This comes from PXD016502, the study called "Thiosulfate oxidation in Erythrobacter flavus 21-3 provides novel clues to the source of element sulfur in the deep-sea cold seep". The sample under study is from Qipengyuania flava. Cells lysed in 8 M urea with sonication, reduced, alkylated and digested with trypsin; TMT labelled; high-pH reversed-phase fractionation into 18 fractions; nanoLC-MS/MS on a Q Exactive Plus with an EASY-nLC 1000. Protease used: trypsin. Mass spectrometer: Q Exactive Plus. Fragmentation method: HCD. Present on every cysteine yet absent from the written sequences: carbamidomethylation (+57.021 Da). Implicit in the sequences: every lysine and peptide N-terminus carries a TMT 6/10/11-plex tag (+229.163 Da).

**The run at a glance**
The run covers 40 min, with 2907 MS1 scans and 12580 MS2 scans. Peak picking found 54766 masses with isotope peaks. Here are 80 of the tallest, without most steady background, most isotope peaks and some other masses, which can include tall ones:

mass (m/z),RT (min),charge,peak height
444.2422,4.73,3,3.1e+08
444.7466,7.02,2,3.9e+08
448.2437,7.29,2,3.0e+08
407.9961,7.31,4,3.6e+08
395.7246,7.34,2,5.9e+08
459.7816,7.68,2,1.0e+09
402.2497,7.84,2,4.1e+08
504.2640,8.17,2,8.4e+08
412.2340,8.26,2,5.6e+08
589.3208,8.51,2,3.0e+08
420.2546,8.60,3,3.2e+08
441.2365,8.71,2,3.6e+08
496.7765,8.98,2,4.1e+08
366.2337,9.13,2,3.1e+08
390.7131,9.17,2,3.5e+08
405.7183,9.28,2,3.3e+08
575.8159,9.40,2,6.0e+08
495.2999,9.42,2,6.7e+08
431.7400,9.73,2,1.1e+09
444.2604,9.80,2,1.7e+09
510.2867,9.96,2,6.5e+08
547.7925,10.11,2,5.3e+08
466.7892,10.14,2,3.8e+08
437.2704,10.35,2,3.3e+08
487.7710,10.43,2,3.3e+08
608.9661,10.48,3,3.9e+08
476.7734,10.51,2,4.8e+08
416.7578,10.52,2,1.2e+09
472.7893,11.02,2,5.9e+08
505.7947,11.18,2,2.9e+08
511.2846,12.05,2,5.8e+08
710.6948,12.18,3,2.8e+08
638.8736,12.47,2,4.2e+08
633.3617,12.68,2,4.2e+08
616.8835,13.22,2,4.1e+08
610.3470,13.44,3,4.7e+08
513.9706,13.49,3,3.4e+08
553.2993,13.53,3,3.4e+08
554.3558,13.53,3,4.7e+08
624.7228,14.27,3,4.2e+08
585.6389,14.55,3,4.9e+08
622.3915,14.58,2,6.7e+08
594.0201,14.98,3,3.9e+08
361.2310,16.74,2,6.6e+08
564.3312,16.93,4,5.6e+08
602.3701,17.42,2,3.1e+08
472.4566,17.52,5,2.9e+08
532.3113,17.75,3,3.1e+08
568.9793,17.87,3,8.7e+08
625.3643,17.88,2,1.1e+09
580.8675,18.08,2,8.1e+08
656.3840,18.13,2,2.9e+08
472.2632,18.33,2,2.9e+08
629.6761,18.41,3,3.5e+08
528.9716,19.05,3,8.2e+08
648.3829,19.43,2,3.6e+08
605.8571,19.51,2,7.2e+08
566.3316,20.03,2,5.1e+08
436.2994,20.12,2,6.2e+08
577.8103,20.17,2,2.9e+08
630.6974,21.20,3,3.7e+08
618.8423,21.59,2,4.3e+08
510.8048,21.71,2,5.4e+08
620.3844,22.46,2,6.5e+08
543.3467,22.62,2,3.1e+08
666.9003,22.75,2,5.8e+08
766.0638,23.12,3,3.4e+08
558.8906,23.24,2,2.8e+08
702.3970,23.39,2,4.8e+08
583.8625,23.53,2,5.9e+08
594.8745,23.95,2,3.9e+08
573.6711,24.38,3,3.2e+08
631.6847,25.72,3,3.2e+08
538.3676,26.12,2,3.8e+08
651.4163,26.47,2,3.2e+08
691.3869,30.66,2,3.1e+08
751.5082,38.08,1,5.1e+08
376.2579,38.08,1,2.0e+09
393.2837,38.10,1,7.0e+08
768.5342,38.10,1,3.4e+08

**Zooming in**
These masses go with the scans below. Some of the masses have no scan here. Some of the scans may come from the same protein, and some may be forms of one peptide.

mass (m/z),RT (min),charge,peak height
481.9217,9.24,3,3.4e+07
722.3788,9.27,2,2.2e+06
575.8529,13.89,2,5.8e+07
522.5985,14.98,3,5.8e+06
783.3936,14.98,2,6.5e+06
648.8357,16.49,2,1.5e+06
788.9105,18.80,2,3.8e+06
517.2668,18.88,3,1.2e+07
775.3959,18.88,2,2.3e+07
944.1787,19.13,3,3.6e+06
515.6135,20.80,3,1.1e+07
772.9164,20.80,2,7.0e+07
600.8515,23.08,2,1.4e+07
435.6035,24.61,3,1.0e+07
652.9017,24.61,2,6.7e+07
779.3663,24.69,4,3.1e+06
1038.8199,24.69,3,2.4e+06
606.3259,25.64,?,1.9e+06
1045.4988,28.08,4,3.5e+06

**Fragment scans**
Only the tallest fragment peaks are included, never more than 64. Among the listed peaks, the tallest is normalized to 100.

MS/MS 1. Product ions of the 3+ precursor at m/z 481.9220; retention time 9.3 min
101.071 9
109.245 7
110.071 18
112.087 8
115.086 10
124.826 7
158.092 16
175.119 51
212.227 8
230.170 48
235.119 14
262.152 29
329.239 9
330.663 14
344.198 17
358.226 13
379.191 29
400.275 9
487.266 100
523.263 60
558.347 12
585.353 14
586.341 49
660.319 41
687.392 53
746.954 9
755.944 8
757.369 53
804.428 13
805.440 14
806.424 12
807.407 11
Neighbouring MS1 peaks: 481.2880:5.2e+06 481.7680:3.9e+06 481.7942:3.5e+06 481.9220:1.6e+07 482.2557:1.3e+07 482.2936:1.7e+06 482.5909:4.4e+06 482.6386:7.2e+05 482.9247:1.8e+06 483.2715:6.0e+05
Ion assignments:
y(1) 175.119
y(4) 523.263
y(5) 660.319
y(5)^2 330.663
y(6) 757.369
y(6)^2 379.191
b(1) 358.226
b(2) 487.266
b(3) 586.341
b(4) 687.392
y(1)-NH3 158.092
a(3) 558.347
int PH 235.119
immonium Q 101.071
immonium H 110.071
immonium R-NH3 112.087
intact tag 230.170
Proposed sequence: QEVTPHSNFR, probability 99%
Source protein: Carbamoyl phosphate synthase small chain (carA, A0A5P6NC81, Qipengyuania flava)

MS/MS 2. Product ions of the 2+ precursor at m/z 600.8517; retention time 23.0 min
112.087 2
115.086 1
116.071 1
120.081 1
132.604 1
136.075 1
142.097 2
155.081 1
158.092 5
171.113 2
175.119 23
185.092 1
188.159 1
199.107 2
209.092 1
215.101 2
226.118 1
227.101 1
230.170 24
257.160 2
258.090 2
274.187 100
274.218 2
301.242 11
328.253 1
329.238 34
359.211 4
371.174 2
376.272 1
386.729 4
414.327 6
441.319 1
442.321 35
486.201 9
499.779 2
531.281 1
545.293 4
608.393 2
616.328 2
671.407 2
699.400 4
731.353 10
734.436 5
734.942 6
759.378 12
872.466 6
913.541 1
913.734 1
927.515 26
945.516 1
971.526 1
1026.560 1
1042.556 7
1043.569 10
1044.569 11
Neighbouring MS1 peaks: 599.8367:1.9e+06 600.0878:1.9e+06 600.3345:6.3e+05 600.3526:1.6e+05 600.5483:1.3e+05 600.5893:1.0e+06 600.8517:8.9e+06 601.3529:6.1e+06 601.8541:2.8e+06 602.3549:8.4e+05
Ion assignments:
y(1) 175.119
y(2) 274.187
y(6) 759.378
y(7) 872.466
b(1) 329.238
b(2) 442.321
b(4) 699.400
b(6) 927.515
y(1)-NH3 158.092
y(2)-NH3 257.160
a(1) 301.242
a(2) 414.327
a(4) 671.407
int DV 215.101
int PC 258.090
int IPC 371.174
int PCLD 486.201
immonium R-NH3 112.087
intact tag 230.170
Proposed sequence: VIPCLDVR, probability 65%; else none of these, probability 35%
Source protein: Imidazole glycerol phosphate synthase subunit HisF (hisF, A0A3T1CDY0, Qipengyuania flava), if the peptide is right

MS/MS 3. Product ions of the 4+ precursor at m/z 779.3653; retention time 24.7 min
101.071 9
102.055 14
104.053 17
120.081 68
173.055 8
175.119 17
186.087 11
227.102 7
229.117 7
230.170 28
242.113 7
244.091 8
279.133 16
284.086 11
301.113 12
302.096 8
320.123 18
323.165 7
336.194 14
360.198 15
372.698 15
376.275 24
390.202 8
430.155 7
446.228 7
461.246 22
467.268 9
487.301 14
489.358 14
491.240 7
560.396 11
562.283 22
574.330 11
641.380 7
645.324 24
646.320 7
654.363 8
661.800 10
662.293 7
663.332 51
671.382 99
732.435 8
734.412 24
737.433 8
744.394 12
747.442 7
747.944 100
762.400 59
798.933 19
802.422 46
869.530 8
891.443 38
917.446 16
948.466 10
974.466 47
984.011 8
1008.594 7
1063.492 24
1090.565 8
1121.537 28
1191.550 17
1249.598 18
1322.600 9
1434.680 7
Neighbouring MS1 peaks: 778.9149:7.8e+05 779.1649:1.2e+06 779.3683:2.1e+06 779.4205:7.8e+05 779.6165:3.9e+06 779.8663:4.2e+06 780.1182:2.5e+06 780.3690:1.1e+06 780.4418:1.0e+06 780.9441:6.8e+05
Ion assignments:
y(1) 175.119
y(3) 360.198
y(4) 461.246
y(5) 574.330
y(6) 671.382
y(6)^2 336.194
y(7) 802.422
y(8) 917.446
y(9) 974.466
y(10) 1121.537
y(12) 1249.598
y(14) 1434.680
b(1) 390.202
b(3) 562.283
b(4) 663.332
b(5) 762.400
b(6) 891.443
b(7) 948.466
b(8) 1063.492
b(9) 1191.550
b(10) 1322.600
b(4)-H2O 645.324
b(5)-H2O 744.394
int GD 173.055
int NA 186.087
int VE 229.117
int DQ 244.091
int EGD-H2O 284.086
int GDQ 301.113
int EGD 302.096
int FGD 320.123
int EGDQ 430.155
immonium Q 101.071
immonium E 102.055
immonium M 104.053
immonium F 120.081
intact tag 230.170
Proposed sequence: CTATVEGDQMTGTVNAGAFGDMPLTGQR, probability 99%
Source protein: Uncharacterized protein (D0Y83_06815, A0A3T1CGW1, Qipengyuania flava)

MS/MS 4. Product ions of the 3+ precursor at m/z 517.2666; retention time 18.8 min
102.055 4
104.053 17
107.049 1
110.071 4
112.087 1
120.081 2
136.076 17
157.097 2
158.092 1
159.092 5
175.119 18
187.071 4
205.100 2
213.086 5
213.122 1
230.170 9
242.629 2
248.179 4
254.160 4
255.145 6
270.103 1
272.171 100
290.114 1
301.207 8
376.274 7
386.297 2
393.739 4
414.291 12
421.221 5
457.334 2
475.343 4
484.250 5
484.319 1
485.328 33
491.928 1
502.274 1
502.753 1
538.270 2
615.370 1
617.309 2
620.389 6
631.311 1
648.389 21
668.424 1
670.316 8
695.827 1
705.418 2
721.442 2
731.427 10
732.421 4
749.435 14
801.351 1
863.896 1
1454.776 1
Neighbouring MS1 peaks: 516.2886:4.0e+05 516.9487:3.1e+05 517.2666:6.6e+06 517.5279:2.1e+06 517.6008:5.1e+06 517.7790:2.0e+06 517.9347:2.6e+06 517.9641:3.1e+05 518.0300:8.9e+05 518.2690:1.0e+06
Ion assignments:
y(1) 175.119
y(2) 272.171
y(4) 484.250
y(4)^2 242.629
y(6) 670.316
y(7) 801.351
b(1) 301.207
b(2) 414.291
b(3) 485.328
b(4) 648.389
b(5) 749.435
y(1)-NH3 158.092
y(2)-H2O 254.160
y(2)-NH3 255.145
b(5)-H2O 731.427
a(2) 386.297
a(3) 457.334
a(5) 721.442
int GE 187.071
int PD 213.086
int TMG 290.114
immonium E 102.055
immonium M 104.053
immonium R-NH3 112.087
immonium Y 136.076
intact tag 230.170
Proposed sequence: ALAYTMGEPDPR, probability 99%
Source protein: Aminopeptidase N (D0Y83_05505, A0A5P6NC80, Qipengyuania flava)

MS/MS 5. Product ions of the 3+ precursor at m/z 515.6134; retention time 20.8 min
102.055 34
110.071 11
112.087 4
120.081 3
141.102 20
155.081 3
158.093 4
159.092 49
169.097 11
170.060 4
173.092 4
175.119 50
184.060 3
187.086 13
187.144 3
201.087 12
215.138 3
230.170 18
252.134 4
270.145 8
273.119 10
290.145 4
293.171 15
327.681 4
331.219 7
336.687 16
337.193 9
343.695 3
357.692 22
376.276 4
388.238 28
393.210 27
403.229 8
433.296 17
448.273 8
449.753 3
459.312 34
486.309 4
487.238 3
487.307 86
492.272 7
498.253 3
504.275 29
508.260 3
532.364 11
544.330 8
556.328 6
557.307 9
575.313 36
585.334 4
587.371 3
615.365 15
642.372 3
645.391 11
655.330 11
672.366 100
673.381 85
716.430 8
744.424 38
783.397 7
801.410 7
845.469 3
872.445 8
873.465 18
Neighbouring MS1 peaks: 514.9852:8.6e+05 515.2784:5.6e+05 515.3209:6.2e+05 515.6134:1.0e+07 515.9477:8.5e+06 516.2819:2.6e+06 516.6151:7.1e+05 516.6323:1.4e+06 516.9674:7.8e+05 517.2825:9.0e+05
Ion assignments:
y(1) 175.119
y(2) 290.145
y(3) 403.229
y(4) 504.275
y(5) 575.313
y(6) 672.366
y(6)^2 336.687
y(7) 801.410
y(8) 872.445
b(1) 331.219
b(2) 388.238
b(3) 487.307
b(4) 673.381
b(5) 744.424
b(6) 873.465
y(1)-NH3 158.093
y(2)-NH3 273.119
y(5)-H2O 557.307
y(6)-H2O^2 327.681
y(7)-H2O 783.397
a(3) 459.312
a(4) 645.391
a(5) 716.430
a(6) 845.469
int PA-CO 141.102
int AT-H2O 155.081
int PA 169.097
int AT 173.092
int TL-CO 187.144
int AE 201.087
int TL 215.138
int PAT-H2O 252.134
int PAT 270.145
int PATLD 498.253
immonium E 102.055
immonium R-NH3 112.087
immonium W 159.092
intact tag 230.170
Proposed sequence: TGVWAEPATLDR, probability 99%
Source protein: Aminopeptidase N (D0Y83_05505, A0A5P6NC80, Qipengyuania flava)

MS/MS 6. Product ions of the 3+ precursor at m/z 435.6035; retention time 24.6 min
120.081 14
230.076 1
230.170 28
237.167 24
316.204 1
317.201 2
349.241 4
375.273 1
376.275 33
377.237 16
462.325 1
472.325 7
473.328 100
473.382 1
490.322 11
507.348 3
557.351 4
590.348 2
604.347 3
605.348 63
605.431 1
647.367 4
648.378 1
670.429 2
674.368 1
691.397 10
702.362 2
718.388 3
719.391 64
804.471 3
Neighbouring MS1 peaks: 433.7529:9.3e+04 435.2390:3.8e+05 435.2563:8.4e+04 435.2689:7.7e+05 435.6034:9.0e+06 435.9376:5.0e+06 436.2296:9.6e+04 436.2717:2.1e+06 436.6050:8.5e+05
Ion assignments:
y(1) 376.275
y(2) 473.328
y(2)^2 237.167
b(1) 377.237
b(2) 490.322
b(3) 605.348
b(4) 719.391
b(4)-NH3 702.362
a(1) 349.241
a(2) 462.325
a(4) 691.397
int DN 230.076
immonium F 120.081
intact tag 230.170
Proposed sequence: FLDNIPK, probability 99%
Source protein: Aminopeptidase N (D0Y83_05505, A0A5P6NC80, Qipengyuania flava)

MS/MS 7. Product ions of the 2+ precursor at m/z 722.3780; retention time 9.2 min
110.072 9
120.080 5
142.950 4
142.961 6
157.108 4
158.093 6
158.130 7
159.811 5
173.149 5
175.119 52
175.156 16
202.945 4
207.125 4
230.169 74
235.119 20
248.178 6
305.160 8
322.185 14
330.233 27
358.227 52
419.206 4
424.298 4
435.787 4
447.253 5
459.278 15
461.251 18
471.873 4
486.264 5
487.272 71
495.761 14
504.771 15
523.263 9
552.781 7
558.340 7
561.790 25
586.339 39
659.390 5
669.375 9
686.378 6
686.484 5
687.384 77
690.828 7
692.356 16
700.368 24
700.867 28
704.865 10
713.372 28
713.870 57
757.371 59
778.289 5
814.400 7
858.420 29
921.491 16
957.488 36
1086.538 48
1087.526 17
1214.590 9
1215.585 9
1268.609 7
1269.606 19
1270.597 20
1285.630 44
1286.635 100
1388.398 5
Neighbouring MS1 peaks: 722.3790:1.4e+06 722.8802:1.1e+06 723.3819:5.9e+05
The same neutral mass as scan 1, at another charge and at about the same time. Recurring here: scan 1's b(1), b(2), b(3), b(4), y(1), y(4) and y(6).
Ion assignments:
y(1) 175.119
y(2) 322.185
y(4) 523.263
y(6) 757.371
y(7) 858.420
y(8) 957.488
y(9) 1086.538
b(1) 358.227
b(2) 487.272
b(3) 586.339
b(4) 687.384
b(6) 921.491
b(6)^2 461.251
b(7)^2 504.771
b(8)^2 561.790
y(1)-H2O 157.108
y(1)-NH3 158.093
y(2)-NH3 305.160
y(3)-NH3 419.206
b(4)-H2O 669.375
b(7)-H2O^2 495.761
b(8)-H2O^2 552.781
a(1) 330.233
a(2) 459.278
a(3) 558.340
a(4) 659.390
precursor-H2O^2 713.372
precursor-NH3^2 713.870
int PH-CO 207.125
int PH 235.119
immonium H 110.072
immonium F 120.080
intact tag 230.169
Proposed sequence: QEVTPHSNFR, probability 99%
Source protein: Carbamoyl phosphate synthase small chain (carA, A0A5P6NC81, Qipengyuania flava)

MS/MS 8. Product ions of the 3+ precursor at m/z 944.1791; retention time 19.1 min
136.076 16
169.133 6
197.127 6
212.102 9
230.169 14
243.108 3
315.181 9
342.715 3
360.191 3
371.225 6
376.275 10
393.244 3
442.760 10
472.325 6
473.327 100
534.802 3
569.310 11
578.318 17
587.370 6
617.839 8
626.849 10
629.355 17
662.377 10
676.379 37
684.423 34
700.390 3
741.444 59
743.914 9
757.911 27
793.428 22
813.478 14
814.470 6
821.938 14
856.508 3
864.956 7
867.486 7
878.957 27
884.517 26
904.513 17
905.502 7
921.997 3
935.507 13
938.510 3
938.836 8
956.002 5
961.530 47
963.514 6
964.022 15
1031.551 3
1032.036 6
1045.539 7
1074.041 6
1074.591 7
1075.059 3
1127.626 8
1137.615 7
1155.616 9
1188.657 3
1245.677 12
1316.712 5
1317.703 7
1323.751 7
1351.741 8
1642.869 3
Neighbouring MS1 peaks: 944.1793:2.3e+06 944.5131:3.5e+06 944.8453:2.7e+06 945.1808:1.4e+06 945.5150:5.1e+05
Ion assignments:
y(1) 376.275
y(2) 473.327
y(3) 587.370
y(4) 684.423
y(4)^2 342.715
y(5) 741.444
y(5)^2 371.225
y(6) 904.513
y(7) 961.530
y(9) 1188.657
y(10) 1245.677
y(11) 1316.712
b(3) 629.355
b(3)^2 315.181
b(4) 700.390
b(5) 813.478
b(6) 884.517
b(6)^2 442.760
b(8)^2 534.802
b(9)^2 578.318
b(10)^2 626.849
b(11) 1351.741
b(11)^2 676.379
b(12)^2 757.911
b(13)^2 793.428
b(14) 1642.869
b(14)^2 821.938
b(15)^2 878.957
b(16)^2 935.507
b(17)^2 964.022
b(18)^2 1045.539
b(6)-NH3 867.486
b(9)-H2O 1137.615
b(9)-H2O^2 569.310
b(10)-H2O^2 617.839
a(11) 1323.751
precursor-NH3^3 938.510
int PV-CO 169.133
int PV 197.127
int PN 212.102
int AGN 243.108
int PVY 360.191
immonium Y 136.076
intact tag 230.169
precursor-NH3^3 isotope 938.836
Proposed sequence: RQDAIAPSSPVYAGNLGYGPNPK, probability 99%
Source protein: Thiamine pyrophosphate protein (iivG, A0A3T1CHX2, Qipengyuania flava)

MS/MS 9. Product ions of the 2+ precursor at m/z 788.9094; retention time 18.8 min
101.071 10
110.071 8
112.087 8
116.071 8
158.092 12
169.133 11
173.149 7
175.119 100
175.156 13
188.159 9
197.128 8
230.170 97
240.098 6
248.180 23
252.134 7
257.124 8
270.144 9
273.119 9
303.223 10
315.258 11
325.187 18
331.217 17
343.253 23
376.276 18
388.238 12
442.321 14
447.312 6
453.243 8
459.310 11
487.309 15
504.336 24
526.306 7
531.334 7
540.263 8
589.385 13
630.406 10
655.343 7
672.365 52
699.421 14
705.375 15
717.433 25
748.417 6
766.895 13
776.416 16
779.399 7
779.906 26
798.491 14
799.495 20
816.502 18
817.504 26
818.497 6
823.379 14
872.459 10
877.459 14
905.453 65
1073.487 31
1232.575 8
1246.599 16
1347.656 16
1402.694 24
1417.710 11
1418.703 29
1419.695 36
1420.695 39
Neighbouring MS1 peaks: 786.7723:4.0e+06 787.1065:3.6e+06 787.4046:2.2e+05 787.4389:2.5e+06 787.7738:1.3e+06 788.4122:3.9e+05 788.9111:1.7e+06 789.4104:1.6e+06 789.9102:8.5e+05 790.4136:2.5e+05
Against scan 5, the neutral mass is about 31.99 Da heavier. Recurring here: that scan's b(1), b(2), b(3), y(1) and y(6). Moved by the same mass: scan 5's b(4) to 705.375, b(5) to 776.416, b(6) to 905.453.
Ion assignments:
y(1) 175.119
y(6) 672.365
y(11) 1246.599
b(1) 331.217
b(2) 388.238
b(3) 487.309
b(4) 705.375
b(5) 776.416
b(6) 905.453
b(11) 1402.694
y(1)-NH3 158.092
y(2)-NH3 273.119
y(6)-NH3 655.343
y(9)-NH3 1073.487
a(1) 303.223
a(3) 459.310
a(5) 748.417
a(6) 877.459
precursor-H2O^2 779.906
int PAT-H2O 252.134
int PAT 270.144
immonium R-NH3 112.087
intact tag 230.170
Proposed sequence: TGVW(diox)AEPATLDR, probability 90%
Source protein: Aminopeptidase N (D0Y83_05505, A0A5P6NC80, Qipengyuania flava)

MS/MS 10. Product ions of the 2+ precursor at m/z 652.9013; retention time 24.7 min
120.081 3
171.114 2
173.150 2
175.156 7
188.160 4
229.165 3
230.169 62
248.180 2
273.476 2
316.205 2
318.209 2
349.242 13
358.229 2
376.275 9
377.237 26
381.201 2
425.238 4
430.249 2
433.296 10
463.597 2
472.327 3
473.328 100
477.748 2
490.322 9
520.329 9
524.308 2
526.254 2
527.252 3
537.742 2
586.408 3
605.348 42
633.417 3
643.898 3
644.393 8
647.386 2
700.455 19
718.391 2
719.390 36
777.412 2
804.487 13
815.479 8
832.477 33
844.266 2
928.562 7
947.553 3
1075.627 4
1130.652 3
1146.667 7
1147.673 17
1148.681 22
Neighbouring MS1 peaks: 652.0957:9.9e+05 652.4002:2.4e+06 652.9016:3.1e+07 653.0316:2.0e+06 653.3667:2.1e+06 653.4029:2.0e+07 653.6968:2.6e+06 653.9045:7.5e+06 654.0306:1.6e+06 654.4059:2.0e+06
The same neutral mass as scan 6, at another charge and at about the same time. Shared peaks include scan 6's b(1), b(2), b(3), b(4), y(1) and y(2).
Ion assignments:
y(1) 376.275
y(2) 473.328
y(3) 586.408
y(4) 700.455
y(5) 815.479
y(6) 928.562
b(1) 377.237
b(2) 490.322
b(3) 605.348
b(4) 719.390
b(5) 832.477
a(1) 349.242
precursor-H2O^2 643.898
precursor-NH3^2 644.393
immonium F 120.081
intact tag 230.169
Proposed sequence: FLDNIPK, probability 99%
Source protein: Aminopeptidase N (D0Y83_05505, A0A5P6NC80, Qipengyuania flava)

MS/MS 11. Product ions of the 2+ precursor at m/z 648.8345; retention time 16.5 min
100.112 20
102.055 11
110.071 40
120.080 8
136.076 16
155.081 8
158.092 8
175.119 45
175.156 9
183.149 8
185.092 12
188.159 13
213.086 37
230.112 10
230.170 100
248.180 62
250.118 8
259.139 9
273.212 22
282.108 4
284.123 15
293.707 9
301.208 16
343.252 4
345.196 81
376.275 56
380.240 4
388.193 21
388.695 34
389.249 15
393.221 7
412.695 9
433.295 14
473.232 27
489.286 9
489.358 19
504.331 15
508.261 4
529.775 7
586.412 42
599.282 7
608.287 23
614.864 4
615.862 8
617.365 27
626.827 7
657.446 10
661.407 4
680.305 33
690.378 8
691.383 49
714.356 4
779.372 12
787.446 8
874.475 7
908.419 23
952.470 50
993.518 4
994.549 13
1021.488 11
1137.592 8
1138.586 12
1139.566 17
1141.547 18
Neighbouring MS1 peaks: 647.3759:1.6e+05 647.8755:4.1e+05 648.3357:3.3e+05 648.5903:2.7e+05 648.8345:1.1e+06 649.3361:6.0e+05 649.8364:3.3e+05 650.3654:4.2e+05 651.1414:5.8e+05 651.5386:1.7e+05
Ion assignments:
y(1) 175.119
y(3) 389.249
y(5) 617.365
y(8) 952.470
b(1) 345.196
b(4) 680.305
b(5) 779.372
b(6) 908.419
b(7) 1021.488
y(1)-NH3 158.092
y(2)-NH3 259.139
immonium E 102.055
immonium Y 136.076
intact tag 230.170
Proposed sequence: N(deam)GYDVELTR, probability 99%
Source protein: Imidazole glycerol phosphate synthase subunit HisF (hisF, A0A3T1CDY0, Qipengyuania flava)

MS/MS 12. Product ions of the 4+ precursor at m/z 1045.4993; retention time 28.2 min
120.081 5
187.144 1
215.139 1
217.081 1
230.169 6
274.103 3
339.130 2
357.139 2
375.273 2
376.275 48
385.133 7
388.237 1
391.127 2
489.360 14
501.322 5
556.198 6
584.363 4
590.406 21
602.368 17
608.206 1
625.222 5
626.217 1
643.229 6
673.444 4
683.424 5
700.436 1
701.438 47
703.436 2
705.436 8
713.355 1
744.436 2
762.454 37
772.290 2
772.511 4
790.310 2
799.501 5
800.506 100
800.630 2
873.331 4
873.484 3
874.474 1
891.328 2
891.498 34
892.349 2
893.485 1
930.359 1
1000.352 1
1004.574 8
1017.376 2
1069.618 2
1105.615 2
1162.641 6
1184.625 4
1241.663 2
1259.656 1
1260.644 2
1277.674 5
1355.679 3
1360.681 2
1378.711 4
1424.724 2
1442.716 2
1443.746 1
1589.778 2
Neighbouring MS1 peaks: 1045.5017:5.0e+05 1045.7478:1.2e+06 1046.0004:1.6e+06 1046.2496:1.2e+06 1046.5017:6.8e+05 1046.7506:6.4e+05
Ion assignments:
y(1) 376.275
y(2) 489.360
y(3) 590.406
y(4) 705.436
y(5) 762.454
y(6) 891.498
y(7) 1004.574
y(8) 1105.615
y(9) 1162.641
y(10) 1277.674
y(11) 1378.711
b(2) 388.237
b(3) 501.322
b(4) 602.368
b(5) 701.438
b(6) 800.506
b(9) 1069.618
b(10) 1184.625
b(11) 1241.663
b(12) 1355.679
b(13) 1442.716
b(14) 1589.778
y(5)-H2O 744.436
y(6)-H2O 873.484
y(6)-NH3 874.474
y(10)-H2O 1259.656
y(10)-NH3 1260.644
b(4)-H2O 584.363
b(5)-H2O 683.424
b(13)-H2O 1424.724
a(5) 673.444
a(6) 772.511
int TL-CO 187.144
int TL 215.139
int TD 217.081
int TDG 274.103
int PGDD 385.133
int GSMD 391.127
int PGDDGN 556.198
immonium F 120.081
intact tag 230.169
Proposed sequence: GTLTVVPGDDGNSFTGSM(ox)AGGMGSMDITDGTIEGDTIK, probability 35%; else GTLTVVPGDDGNSFTGSMAGGMGSM(ox)DITDGTIEGDTIK, probability 30%; else GTLTVVPGDDGNSFTGSMAGGM(ox)GSMDITDGTIEGDTIK, probability 30%
Source protein: Uncharacterized protein (D0Y83_06815, A0A3T1CGW1, Qipengyuania flava)

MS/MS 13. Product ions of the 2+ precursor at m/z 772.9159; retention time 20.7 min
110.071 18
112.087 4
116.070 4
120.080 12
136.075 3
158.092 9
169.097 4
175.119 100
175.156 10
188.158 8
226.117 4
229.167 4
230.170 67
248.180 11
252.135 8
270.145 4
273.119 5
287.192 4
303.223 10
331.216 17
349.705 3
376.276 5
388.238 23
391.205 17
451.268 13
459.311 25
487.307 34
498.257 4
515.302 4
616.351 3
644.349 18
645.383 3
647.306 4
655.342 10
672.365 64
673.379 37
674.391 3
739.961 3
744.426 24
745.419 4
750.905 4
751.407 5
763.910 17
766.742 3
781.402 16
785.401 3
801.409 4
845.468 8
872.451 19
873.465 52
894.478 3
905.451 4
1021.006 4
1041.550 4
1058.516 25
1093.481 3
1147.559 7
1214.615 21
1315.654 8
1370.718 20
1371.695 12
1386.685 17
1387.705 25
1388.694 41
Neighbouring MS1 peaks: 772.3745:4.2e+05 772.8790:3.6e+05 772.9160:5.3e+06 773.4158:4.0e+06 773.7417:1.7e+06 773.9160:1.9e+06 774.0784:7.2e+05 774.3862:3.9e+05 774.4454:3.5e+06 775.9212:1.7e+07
Same neutral mass as scan 5, at another charge and at about the same time. Shared peaks include scan 5's b(3), b(4), b(5), b(6), y(1), y(6), y(7) and y(8).
Ion assignments:
y(1) 175.119
y(6) 672.365
y(7) 801.409
y(8) 872.451
y(9) 1058.516
y(11) 1214.615
b(1) 331.216
b(2) 388.238
b(3) 487.307
b(4) 673.379
b(5) 744.426
b(6) 873.465
b(8) 1041.550
b(11) 1370.718
y(1)-NH3 158.092
y(2)-NH3 273.119
y(6)-NH3 655.342
a(1) 303.223
a(3) 459.311
a(6) 845.468
precursor-H2O^2 763.910
int PA 169.097
int PAT-H2O 252.135
int PAT 270.145
int PATLD 498.257
immonium R-NH3 112.087
intact tag 230.170
Proposed sequence: TGVWAEPATLDR, probability 99%
Source protein: Aminopeptidase N (D0Y83_05505, A0A5P6NC80, Qipengyuania flava)

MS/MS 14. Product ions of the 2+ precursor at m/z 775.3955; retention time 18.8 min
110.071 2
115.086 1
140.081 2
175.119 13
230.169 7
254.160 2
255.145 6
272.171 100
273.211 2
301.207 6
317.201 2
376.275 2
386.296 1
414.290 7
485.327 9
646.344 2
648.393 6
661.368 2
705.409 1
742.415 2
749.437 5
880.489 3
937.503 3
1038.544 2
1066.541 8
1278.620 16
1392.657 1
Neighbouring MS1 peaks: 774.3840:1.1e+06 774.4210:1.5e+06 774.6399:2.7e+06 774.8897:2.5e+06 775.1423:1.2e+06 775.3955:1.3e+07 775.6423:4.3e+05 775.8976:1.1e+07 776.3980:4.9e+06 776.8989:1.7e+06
The same neutral mass as scan 4, at another charge and at about the same time. The peaks in common include that scan's b(1), b(2), b(3), b(4), b(5), y(1) and y(2).
Ion assignments:
y(1) 175.119
y(2) 272.171
b(1) 301.207
b(2) 414.290
b(3) 485.327
b(4) 648.393
b(5) 749.437
b(7) 937.503
b(8) 1066.541
b(10) 1278.620
y(2)-H2O 254.160
y(2)-NH3 255.145
a(1) 273.211
a(2) 386.296
a(8) 1038.544
intact tag 230.169
Proposed sequence: ALAYTMGEPDPR, probability 99%
Source protein: Aminopeptidase N (D0Y83_05505, A0A5P6NC80, Qipengyuania flava)

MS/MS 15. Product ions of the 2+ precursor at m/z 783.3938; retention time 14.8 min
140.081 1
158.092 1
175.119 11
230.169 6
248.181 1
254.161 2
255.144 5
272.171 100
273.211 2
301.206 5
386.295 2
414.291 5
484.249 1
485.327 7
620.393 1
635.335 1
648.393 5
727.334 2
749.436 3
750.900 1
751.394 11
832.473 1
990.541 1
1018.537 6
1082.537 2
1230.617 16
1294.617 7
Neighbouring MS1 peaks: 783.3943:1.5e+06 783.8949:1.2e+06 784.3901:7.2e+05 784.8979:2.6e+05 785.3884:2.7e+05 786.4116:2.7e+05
Compared with scan 4, the neutral mass is about 16.00 Da heavier. The peaks in common include that scan's b(1), b(2), b(3), b(4), b(5), y(1), y(2) and y(4).
Ion assignments:
y(1) 175.119
y(2) 272.171
y(4) 484.249
b(1) 301.206
b(2) 414.291
b(3) 485.327
b(4) 648.393
b(5) 749.436
b(8) 1082.537
b(10) 1294.617
y(1)-NH3 158.092
y(2)-H2O 254.161
y(2)-NH3 255.144
b(6)-CH4SO 832.473
b(8)-CH4SO 1018.537
b(10)-CH4SO 1230.617
a(1) 273.211
a(2) 386.295
a(4) 620.393
precursor-CH4SO^2 751.394
intact tag 230.169
Proposed sequence: ALAYTM(ox)GEPDPR, probability 99%
Source protein: Aminopeptidase N (D0Y83_05505, A0A5P6NC80, Qipengyuania flava)

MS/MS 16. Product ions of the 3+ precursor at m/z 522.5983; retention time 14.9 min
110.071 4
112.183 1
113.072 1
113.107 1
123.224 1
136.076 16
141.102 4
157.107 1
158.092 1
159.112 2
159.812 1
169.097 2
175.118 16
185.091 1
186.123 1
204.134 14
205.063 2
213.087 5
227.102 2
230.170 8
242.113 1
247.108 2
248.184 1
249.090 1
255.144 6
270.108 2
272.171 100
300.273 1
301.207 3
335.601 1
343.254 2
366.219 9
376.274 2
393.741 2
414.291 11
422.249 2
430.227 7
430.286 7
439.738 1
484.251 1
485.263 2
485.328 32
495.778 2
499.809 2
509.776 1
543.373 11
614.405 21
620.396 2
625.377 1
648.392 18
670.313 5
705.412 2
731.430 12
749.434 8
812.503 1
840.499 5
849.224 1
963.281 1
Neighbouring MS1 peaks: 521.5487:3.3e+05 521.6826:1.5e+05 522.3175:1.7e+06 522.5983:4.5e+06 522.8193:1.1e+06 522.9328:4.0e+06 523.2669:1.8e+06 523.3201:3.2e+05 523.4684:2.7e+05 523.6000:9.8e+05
The same neutral mass as scan 15, in a different charge state and at about the same time. Shared peaks include that scan's b(1), b(2), b(3), b(4), b(5), y(1), y(2) and y(4).
Ion assignments:
y(1) 175.118
y(2) 272.171
y(4) 484.251
y(6) 670.313
b(1) 301.207
b(2) 414.291
b(3) 485.328
b(4) 648.392
b(5) 749.434
y(1)-H2O 157.107
y(1)-NH3 158.092
y(2)-NH3 255.144
b(5)-H2O 731.430
a(4) 620.396
int PD-CO 185.091
int M(ox)G 205.063
int PD 213.087
int EP 227.102
int TM(ox) 249.090
immonium Y 136.076
intact tag 230.170
Proposed sequence: ALAYTM(ox)GEPDPR, probability 99%
Source protein: Aminopeptidase N (D0Y83_05505, A0A5P6NC80, Qipengyuania flava)

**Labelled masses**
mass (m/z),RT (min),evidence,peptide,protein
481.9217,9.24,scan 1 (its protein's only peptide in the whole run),QEVTPHSNFR,carA (rests on one peptide)
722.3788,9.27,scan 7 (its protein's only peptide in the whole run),QEVTPHSNFR,carA (rests on one peptide)
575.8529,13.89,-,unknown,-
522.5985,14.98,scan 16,ALAYTM(ox)GEPDPR,Aminopeptidase N (A0A5P6NC80)
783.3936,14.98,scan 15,ALAYTM(ox)GEPDPR,Aminopeptidase N (A0A5P6NC80)
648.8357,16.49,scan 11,N(deam)GYDVELTR,hisF
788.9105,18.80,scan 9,TGVW(diox)AEPATLDR,Aminopeptidase N (A0A5P6NC80)
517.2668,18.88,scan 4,ALAYTMGEPDPR,Aminopeptidase N (A0A5P6NC80)
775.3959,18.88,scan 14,ALAYTMGEPDPR,Aminopeptidase N (A0A5P6NC80)
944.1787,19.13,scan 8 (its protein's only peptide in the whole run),RQDAIAPSSPVYAGNLGYGPNPK,iivG (rests on one peptide)
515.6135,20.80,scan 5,TGVWAEPATLDR,Aminopeptidase N (A0A5P6NC80)
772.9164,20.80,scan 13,TGVWAEPATLDR,Aminopeptidase N (A0A5P6NC80)
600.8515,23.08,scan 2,VIPCLDVR (uncertain),"hisF, if the peptide is right"
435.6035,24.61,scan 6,FLDNIPK,Aminopeptidase N (A0A5P6NC80)
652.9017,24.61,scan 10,FLDNIPK,Aminopeptidase N (A0A5P6NC80)
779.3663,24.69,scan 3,CTATVEGDQMTGTVNAGAFGDMPLTGQR,Uncharacterized protein (A0A3T1CGW1)
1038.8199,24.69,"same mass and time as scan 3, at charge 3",CTATVEGDQMTGTVNAGAFGDMPLTGQR,Uncharacterized protein (A0A3T1CGW1)
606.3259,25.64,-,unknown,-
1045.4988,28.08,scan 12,GTLTVVPGDDGNSFTGSM(ox)AGGMGSMDITDGTIEGDTIK (site uncertain),Uncharacterized protein (A0A3T1CGW1)

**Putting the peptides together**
- Scans 3 and 12: 2 peptides of Uncharacterized protein (D0Y83_06815, A0A3T1CGW1, Qipengyuania flava). These scans cover residues 20-57 and 72-99 of its 101 residues.
- Scans 4, 5, 6, 9, 10, 13, 14, 15 and 16: 3 peptides of Aminopeptidase N (D0Y83_05505, A0A5P6NC80, Qipengyuania flava). These scans cover residues 110-121, 253-264 and 526-532 of its 635 residues.